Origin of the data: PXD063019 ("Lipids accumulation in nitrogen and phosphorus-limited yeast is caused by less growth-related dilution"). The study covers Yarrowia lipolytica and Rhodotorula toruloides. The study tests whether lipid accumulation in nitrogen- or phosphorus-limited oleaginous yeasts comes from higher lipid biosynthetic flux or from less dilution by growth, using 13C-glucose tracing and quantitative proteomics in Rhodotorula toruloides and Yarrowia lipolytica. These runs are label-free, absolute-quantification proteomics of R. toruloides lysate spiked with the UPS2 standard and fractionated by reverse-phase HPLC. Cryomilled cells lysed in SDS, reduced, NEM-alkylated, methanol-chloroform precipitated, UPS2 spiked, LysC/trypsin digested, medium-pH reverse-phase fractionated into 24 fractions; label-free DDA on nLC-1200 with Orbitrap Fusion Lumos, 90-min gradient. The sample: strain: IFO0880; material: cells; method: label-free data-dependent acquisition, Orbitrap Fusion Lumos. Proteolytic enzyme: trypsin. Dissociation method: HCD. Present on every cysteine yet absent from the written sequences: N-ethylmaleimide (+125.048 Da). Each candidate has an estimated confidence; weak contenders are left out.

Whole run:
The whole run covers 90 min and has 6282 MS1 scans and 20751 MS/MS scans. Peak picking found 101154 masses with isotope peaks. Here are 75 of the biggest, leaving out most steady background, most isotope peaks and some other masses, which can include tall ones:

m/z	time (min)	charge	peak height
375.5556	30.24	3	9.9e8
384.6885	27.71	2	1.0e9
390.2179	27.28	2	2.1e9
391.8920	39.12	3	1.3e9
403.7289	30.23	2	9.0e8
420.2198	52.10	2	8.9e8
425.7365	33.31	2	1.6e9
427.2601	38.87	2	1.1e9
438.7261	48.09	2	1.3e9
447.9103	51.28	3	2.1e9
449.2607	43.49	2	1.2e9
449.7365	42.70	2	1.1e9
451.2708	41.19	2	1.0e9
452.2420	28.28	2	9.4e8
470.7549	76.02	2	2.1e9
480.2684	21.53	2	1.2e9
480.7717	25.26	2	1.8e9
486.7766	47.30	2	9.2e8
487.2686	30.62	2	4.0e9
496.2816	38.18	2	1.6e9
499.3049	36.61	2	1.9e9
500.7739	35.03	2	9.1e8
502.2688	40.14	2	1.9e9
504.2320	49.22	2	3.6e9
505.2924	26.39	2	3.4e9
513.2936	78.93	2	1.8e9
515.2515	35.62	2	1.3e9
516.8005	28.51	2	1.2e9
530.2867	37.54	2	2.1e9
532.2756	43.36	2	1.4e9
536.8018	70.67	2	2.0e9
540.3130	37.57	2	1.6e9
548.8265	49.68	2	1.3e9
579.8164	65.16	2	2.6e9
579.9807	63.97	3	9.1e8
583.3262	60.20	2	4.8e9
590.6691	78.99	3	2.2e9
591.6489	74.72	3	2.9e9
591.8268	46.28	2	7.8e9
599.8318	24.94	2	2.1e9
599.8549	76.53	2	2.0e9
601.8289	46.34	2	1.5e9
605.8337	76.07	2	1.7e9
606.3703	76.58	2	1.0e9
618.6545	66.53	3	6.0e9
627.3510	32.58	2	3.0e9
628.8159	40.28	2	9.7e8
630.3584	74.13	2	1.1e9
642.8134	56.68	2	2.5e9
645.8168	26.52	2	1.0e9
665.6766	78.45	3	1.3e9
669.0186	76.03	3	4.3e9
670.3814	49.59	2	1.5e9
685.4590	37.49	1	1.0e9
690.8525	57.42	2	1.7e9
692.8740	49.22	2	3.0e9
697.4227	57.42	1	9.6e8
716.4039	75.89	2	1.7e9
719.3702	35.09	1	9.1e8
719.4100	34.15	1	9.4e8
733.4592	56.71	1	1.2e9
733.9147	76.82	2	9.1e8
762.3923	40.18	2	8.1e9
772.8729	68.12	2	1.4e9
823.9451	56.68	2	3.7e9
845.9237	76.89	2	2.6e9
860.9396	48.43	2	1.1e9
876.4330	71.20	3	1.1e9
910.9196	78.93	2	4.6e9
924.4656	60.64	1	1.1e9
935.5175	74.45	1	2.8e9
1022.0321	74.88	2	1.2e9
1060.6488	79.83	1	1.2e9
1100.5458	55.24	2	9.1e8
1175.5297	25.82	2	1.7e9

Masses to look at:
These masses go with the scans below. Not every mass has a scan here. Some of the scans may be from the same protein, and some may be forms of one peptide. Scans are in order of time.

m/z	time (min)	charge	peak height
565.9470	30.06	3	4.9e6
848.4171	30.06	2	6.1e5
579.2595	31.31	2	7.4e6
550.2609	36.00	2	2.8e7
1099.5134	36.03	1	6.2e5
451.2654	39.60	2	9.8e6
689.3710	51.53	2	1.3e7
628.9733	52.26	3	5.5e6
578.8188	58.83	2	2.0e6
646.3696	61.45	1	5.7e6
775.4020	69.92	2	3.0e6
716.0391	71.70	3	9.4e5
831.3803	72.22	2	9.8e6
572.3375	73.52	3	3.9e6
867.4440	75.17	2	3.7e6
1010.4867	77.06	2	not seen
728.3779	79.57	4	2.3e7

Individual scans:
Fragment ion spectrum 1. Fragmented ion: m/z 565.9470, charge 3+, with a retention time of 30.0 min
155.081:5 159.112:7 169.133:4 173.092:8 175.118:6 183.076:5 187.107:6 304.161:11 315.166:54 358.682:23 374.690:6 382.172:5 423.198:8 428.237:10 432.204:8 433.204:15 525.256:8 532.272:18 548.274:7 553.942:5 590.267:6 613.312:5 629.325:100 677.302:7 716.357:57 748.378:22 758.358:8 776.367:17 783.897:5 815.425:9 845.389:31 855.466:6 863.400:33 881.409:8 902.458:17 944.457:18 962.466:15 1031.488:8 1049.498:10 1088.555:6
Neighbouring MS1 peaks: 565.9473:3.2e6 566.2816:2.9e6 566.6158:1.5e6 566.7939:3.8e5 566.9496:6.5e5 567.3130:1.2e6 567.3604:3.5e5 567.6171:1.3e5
Best candidate: EAAQAHSVSVSPVEER, probability 99%
Assignments:
159.112 int(SV-CO)
173.092 a2
175.118 y1
183.076 b2-H2O
187.107 int(SV)
304.161 y2
315.166 y5++
358.682 y6++
382.172 b4-H2O
432.204 b9-H2O++
433.204 y3
525.256 b11-H2O++
532.272 y4
590.267 b6-H2O
613.312 y11++
629.325 y5
677.302 b7-H2O
716.357 y6
748.378 y14++
776.367 b8-H2O
783.897 y15++
815.425 y7
863.400 b9-H2O
881.409 b9
902.458 y8
962.466 b10-H2O
1049.498 b11-H2O
1088.555 y10

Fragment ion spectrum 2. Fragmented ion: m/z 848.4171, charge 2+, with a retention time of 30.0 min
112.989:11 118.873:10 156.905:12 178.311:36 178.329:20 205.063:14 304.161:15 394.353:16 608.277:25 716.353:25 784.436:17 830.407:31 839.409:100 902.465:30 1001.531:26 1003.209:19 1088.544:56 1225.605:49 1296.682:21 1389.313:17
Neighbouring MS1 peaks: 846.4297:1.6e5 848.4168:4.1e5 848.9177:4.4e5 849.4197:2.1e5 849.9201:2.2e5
The same neutral mass as scan 1, in a different charge state and at about the same time. Recurring here: scan 1's y2, y6, y8 and y10.
Best candidate: EAAQAHSVSVSPVEER, probability 90%
Assignments:
304.161 y2
608.277 b6
716.353 y6
839.409 precursor-H2O++
902.465 y8
1001.531 y9
1088.544 y10
1225.605 y11

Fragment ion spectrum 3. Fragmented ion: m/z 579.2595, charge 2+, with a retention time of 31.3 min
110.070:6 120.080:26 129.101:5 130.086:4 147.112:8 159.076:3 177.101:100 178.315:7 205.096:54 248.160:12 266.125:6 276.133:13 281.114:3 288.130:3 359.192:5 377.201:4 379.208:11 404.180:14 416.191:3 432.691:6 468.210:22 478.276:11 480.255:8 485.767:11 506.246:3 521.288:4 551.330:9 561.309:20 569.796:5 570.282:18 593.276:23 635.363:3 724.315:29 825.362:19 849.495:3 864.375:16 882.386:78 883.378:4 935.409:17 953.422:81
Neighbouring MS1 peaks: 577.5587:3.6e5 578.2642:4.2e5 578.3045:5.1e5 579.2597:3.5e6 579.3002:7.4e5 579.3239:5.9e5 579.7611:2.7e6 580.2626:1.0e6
Best candidate: GFAGTMSEETK, probability 99%
Assignments:
120.080 Imm-F
129.101 y1-H2O
130.086 y1-NH3
147.112 y1
159.076 int(GT)
177.101 a2
205.096 b2
248.160 y2
276.133 b3
359.192 y3-H2O
377.201 y3
404.180 y7-H2O++
416.191 b5-H2O
432.691 y8-H2O++
468.210 y9-H2O++
506.246 y4
593.276 y5
724.315 y6
825.362 y7
864.375 y8-H2O
882.386 y8
935.409 y9-H2O
953.422 y9

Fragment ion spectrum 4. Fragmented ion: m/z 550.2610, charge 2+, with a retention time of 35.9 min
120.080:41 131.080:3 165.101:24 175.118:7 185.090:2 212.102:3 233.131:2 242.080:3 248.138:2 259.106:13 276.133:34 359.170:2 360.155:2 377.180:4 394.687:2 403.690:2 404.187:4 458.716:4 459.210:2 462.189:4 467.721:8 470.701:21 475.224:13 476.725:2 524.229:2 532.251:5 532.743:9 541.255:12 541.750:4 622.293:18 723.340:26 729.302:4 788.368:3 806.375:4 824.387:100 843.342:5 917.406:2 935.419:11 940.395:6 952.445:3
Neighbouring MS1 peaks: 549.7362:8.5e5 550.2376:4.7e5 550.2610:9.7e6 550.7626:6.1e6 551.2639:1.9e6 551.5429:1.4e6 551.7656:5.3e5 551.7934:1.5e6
Best candidate: FQTTFANDR, probability 99%
Assignments:
120.080 Imm-F
175.118 y1
248.138 a2
259.106 b2-NH3
276.133 b2
359.170 b3-H2O
360.155 b3-NH3
377.180 b3
403.690 y7-H2O++
404.187 y3
467.721 y8-H2O++
475.224 y4
476.725 y8++
541.255 precursor-H2O++
541.750 precursor-NH3++
622.293 y5
723.340 y6
806.375 y7-H2O
824.387 y7
935.419 y8-NH3
952.445 y8

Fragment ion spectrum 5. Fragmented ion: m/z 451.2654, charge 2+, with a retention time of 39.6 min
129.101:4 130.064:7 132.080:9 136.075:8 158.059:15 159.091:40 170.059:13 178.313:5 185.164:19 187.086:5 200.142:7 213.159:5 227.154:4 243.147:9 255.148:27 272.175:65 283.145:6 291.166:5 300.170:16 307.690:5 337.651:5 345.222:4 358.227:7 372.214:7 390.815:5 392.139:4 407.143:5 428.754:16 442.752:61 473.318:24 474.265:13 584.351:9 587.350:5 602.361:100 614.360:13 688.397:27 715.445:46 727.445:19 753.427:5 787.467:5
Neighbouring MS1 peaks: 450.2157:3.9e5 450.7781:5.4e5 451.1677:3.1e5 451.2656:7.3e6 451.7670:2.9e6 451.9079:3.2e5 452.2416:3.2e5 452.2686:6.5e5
Best candidate: WLEGLRK, probability 85%
Assignments:
129.101 y1-H2O
159.091 Imm-W
272.175 a2
300.170 b2
358.227 y6++
442.752 precursor-NH3++
473.318 y4
584.351 y5-H2O
602.361 y5
715.445 y6

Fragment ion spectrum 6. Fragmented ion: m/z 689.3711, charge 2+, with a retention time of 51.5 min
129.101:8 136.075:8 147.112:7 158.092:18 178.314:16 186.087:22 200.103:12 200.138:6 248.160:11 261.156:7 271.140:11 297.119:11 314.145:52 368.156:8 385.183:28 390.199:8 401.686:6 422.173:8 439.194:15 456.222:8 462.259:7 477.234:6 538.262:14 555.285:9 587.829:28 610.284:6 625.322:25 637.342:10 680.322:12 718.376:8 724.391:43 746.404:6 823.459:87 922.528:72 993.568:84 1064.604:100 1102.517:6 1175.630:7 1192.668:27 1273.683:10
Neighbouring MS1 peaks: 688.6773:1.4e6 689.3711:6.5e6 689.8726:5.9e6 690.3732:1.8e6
Best candidate: NAQAAVVVYDVTK, probability 99%
Assignments:
129.101 y1-H2O
136.075 Imm-Y
147.112 y1
158.092 a2
186.087 b2
200.103 int(AQ)
248.160 y2
271.140 int(AQA)
297.119 b3-NH3
314.145 b3
368.156 b4-NH3
385.183 b4
439.194 b5-NH3
456.222 b5
462.259 y4
477.234 int(VVYD)
538.262 b6-NH3
555.285 b6
587.829 y11-H2O++
625.322 y5
637.342 b7-NH3
724.391 y6
823.459 y7
922.528 y8
993.568 y9
1064.604 y10
1175.630 y11-NH3
1192.668 y11

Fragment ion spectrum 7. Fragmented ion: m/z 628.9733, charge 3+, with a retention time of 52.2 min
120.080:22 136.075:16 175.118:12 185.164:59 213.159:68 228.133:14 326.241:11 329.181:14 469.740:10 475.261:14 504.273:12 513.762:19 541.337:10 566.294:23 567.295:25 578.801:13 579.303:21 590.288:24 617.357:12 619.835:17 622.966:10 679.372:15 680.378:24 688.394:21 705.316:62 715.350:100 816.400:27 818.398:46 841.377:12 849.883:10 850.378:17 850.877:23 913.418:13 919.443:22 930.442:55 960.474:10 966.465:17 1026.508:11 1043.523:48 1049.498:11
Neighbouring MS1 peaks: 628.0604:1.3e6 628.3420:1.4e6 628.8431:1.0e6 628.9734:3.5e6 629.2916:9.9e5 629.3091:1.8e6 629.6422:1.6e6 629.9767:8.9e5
Best candidate: LLEHDPNFTLDDTAQR, probability 90%
Assignments:
120.080 Imm-F
175.118 y1
475.261 y4
590.288 y5
622.966 precursor-H2O+++
705.316 y6
818.398 y7
919.443 y8
966.465 b8
1049.498 b9-H2O
Further peaks fit a co-eluting peptide: IVINTPGGGGWGK (2+), giving b2 213.159, b3 326.241, y8 715.350, y9 816.400, y10 930.442, y11 1043.523

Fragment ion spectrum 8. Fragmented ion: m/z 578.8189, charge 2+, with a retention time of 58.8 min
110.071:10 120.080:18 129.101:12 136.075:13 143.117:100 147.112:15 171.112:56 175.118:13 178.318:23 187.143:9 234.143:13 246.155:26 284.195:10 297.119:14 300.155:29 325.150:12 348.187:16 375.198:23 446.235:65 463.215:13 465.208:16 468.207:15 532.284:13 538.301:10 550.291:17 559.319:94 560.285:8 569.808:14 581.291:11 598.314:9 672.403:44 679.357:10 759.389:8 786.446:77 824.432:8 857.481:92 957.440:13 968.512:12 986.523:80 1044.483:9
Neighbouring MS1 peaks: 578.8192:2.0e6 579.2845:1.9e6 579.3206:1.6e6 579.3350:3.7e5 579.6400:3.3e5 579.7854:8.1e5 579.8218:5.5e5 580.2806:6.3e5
Best candidate: GIEANLLAEAR, probability 99%
Assignments:
143.117 a2
171.112 b2
175.118 y1
246.155 y2
300.155 b3
375.198 y3
446.235 y4
468.207 b5-NH3
559.319 y5
569.808 precursor-H2O++
581.291 b6-NH3
598.314 b6
672.403 y6
786.446 y7
857.481 y8
968.512 y9-H2O
986.523 y9

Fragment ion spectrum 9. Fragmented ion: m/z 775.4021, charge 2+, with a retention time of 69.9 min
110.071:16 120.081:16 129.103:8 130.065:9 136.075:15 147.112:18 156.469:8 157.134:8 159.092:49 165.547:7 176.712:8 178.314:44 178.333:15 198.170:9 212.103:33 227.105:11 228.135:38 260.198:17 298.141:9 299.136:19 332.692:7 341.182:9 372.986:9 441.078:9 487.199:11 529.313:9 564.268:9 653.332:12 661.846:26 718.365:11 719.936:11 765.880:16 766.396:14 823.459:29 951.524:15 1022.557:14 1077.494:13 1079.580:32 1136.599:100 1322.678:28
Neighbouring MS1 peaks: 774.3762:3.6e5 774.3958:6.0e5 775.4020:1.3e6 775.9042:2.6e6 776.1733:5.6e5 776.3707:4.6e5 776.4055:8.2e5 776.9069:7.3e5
Best candidate: LNWGGAQSAEYLLK, probability 99%
Assignments:
129.103 y1-H2O
136.075 Imm-Y
147.112 y1
159.092 Imm-W
228.135 b2
260.198 y2
653.332 y12-NH3++
661.846 y12++
766.396 precursor-H2O++
823.459 y7
951.524 y8
1022.557 y9
1079.580 y10
1136.599 y11
1322.678 y12

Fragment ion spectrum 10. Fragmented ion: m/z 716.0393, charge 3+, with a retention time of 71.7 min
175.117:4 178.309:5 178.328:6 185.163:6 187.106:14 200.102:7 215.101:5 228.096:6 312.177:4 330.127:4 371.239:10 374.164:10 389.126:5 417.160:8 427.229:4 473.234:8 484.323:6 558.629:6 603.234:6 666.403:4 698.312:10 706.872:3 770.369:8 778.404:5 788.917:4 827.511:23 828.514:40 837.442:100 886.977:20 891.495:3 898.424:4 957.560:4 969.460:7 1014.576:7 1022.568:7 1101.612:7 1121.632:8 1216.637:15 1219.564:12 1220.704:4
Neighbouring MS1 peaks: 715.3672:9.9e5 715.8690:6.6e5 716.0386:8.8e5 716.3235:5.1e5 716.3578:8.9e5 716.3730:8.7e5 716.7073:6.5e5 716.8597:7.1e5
Best candidate: SSAQVPAGCVVEQVQLLHR, probability 99%
Assignments:
175.117 y1
200.102 int(AQ)
228.096 b3-H2O
312.177 y2
374.164 b4
473.234 b5
666.403 y5
788.917 y13++
837.442 y14++
886.977 y15++
1022.568 y8
1121.632 y9
1220.704 y10
Further peaks fit a co-eluting peptide: DVDSGEPVFLPVR (2+), giving b2 215.101, b3 330.127, y3 371.239, b4 417.160, y4 484.323, y7 827.511

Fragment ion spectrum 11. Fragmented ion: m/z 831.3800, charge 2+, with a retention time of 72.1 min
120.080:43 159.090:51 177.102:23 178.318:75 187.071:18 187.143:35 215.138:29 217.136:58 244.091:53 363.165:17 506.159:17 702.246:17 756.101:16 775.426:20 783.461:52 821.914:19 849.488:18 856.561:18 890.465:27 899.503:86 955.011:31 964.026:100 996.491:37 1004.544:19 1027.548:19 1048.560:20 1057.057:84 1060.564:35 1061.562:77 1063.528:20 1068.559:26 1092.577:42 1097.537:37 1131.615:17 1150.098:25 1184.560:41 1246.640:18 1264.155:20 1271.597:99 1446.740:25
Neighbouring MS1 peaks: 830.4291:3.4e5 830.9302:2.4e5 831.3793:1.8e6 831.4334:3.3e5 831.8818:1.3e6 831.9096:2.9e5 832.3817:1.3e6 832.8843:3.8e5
Best candidate: DAGFSSTSDLEEYLK, probability 90%
Assignments:
120.080 Imm-F
187.071 b2
244.091 b3
363.165 int(AGFS)
996.491 y8
1097.537 y9
1184.560 y10
1271.597 y11

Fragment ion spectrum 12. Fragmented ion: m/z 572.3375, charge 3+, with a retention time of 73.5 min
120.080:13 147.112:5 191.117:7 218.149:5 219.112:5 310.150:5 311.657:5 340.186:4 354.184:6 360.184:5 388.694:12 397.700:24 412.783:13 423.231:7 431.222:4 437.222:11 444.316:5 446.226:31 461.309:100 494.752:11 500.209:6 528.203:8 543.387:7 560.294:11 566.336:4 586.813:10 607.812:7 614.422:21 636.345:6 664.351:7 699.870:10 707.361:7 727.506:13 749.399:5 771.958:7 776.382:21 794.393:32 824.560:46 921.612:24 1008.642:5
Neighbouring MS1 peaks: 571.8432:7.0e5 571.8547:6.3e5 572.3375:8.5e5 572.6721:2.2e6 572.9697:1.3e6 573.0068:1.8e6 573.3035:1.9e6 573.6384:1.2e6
Best candidate: ATHLHFSPPIAVLLAK, probability 99%
Assignments:
120.080 Imm-F
147.112 y1
218.149 y2
310.150 b3
354.184 b6++
388.694 b7-H2O++
397.700 b7++
412.783 y8++
423.231 b4
437.222 b8-H2O++
444.316 y4
446.226 b8++
461.309 y9++
494.752 b9++
543.387 y5
560.294 b5
566.336 precursor-H2O+++
586.813 b11++
614.422 y6
636.345 b12++
707.361 b6
727.506 y7
771.958 y14++
776.382 b7-H2O
794.393 b7
824.560 y8
921.612 y9
1008.642 y10

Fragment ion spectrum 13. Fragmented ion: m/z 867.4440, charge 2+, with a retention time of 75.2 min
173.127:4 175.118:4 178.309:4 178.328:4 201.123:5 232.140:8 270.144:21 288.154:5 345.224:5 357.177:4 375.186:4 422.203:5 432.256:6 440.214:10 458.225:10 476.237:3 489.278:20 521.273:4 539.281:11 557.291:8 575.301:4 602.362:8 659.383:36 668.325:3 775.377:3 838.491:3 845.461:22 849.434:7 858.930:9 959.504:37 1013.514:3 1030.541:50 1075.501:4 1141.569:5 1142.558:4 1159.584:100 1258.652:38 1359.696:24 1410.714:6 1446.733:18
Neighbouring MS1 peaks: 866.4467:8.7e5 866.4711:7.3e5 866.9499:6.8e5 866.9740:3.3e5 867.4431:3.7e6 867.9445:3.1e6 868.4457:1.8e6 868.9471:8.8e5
Best candidate: SSLSTVEANWGLGSLGR, probability 99%
Assignments:
173.127 int(SL-CO)
175.118 y1
201.123 int(SL)
232.140 y2
270.144 b3-H2O
288.154 b3
345.224 y3
357.177 b4-H2O
375.186 b4
432.256 y4
458.225 b5-H2O
476.237 b5
489.278 y5
557.291 b6-H2O
575.301 b6
602.362 y6
659.383 y7
775.377 b8
845.461 y8
858.930 precursor-NH3++
959.504 y9
1013.514 y10-NH3
1030.541 y10
1075.501 b10
1141.569 y11-H2O
1142.558 y11-NH3
1159.584 y11
1258.652 y12
1359.696 y13
1446.733 y14

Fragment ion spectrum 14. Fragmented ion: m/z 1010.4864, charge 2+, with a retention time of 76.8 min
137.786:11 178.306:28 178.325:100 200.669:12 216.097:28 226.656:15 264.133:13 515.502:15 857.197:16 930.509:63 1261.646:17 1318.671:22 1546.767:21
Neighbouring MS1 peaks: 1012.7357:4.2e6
Best candidate: SQLGSCGPAYPATELMIR at M+1, probability 90%
Assignments:
216.097 b2
930.509 y8
1261.646 y11
1318.671 y12
1546.767 y13

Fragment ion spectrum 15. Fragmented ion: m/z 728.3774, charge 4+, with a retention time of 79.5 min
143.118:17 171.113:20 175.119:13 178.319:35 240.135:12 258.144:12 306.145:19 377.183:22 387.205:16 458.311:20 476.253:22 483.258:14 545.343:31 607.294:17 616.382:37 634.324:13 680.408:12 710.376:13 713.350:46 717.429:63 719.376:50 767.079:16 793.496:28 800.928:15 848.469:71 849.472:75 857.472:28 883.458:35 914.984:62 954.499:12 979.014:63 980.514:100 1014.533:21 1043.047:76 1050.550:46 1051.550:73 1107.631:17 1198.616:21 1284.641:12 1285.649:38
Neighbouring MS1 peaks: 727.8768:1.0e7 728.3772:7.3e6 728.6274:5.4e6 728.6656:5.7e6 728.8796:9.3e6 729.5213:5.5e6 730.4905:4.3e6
Best candidate: VRVPEVIWQPHMAGLDQAGLTEVVEH, probability 90%
Assignments:
483.258 y4
680.408 b6
713.350 y6
767.079 b21+++
793.496 b7
800.928 b14++
848.469 b15-H2O++
857.472 b15++
883.458 y8
914.984 b16++
954.499 y9
979.014 b17++
1014.533 b18++
1043.047 b19++
1107.631 b9

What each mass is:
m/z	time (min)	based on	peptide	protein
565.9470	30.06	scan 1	EAAQAHSVSVSPVEER	Protein-S-isoprenylcysteine O-methyltransferase (A0A0K3C6K4)
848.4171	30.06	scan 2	EAAQAHSVSVSPVEER	Protein-S-isoprenylcysteine O-methyltransferase (A0A0K3C6K4)
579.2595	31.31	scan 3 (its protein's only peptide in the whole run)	GFAGTMSEETK	BY PROTMAP: gi|342319663|gb|EGU11610.1| Endochitinase [Rhodotorula glutinis ATCC 204091] (A0A0K3CJV8) (rests on one peptide)
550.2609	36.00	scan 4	FQTTFANDR	FGENESH: predicted gene_5.294 protein (A0A0K3CDB3)
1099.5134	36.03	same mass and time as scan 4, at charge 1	FQTTFANDR	FGENESH: predicted gene_5.294 protein (A0A0K3CDB3)
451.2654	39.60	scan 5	WLEGLRK	BY PROTMAP: gi|342319585|gb|EGU11532.1| putative Chromatin remodeling complex subunit Arp5 [Rhodotorula glutinis ATCC 204091] (A0A0K3CC32)
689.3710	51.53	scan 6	NAQAAVVVYDVTK	Protein-S-isoprenylcysteine O-methyltransferase (A0A0K3C6K4)
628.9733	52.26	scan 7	LLEHDPNFTLDDTAQR	BY PROTMAP: gi|342319585|gb|EGU11532.1| putative Chromatin remodeling complex subunit Arp5 [Rhodotorula glutinis ATCC 204091] (A0A0K3CC32)
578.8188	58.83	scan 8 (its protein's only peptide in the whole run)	GIEANLLAEAR	DNA topoisomerase (A0A511KI03) (rests on one peptide)
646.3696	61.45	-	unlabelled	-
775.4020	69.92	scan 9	LNWGGAQSAEYLLK	BY PROTMAP: gi|342319585|gb|EGU11532.1| putative Chromatin remodeling complex subunit Arp5 [Rhodotorula glutinis ATCC 204091] (A0A0K3CC32)
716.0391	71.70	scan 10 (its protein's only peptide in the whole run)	SSAQVPAGCVVEQVQLLHR	BY PROTMAP: gi|472585629|gb|EMS23180.1| phytase [Rhodosporidium toruloides NP11] gi|647400685|emb|CDR46354.1| RHTO0S12e03598g1_1 [Rhodosporidium toruloides] (A0A0K3CTY7) (rests on one peptide)
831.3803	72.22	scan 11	DAGFSSTSDLEEYLK	BY PROTMAP: gi|342319585|gb|EGU11532.1| putative Chromatin remodeling complex subunit Arp5 [Rhodotorula glutinis ATCC 204091] (A0A0K3CC32)
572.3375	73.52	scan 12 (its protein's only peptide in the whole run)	ATHLHFSPPIAVLLAK	RHTO0S04e00848g1_1 (A0A061ANA7) (rests on one peptide)
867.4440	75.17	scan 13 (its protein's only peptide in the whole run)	SSLSTVEANWGLGSLGR	Phosphoesterase family-domain containing protein (A0A2T0A9Z1) (rests on one peptide)
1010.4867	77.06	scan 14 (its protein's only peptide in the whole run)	SQLGSCGPAYPATELMIR at M+1	RHTO0S04e00848g1_1 (A0A061ANA7) (rests on one peptide)
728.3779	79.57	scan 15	VRVPEVIWQPHMAGLDQAGLTEVVEH	BY PROTMAP: gi|342319585|gb|EGU11532.1| putative Chromatin remodeling complex subunit Arp5 [Rhodotorula glutinis ATCC 204091] (A0A0K3CC32)

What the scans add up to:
- Scans 1, 2 and 6: 2 peptides of Protein-S-isoprenylcysteine O-methyltransferase (FGENESH: predicted gene_2.309, A0A0K3C6K4). These scans cover residues 89-101 and 616-631 of its 1433 residues.
- Scans 5, 7, 9, 11 and 15: 5 peptides of BY PROTMAP: gi|342319585|gb|EGU11532.1| putative Chromatin remodeling complex subunit Arp5 [Rhodotorula glutinis ATCC 204091] (FGENESH: predicted gene_6.52, A0A0K3CC32). These scans cover residues 225-238, 366-380, 470-476, 613-628 and 671-696 of its 794 residues.
- Scans 12 and 14: 2 peptides of RHTO0S04e00848g1_1 (RHTO0S_04e00848g, A0A061ANA7). These scans cover residues 346-361 and 424-441 of its 630 residues.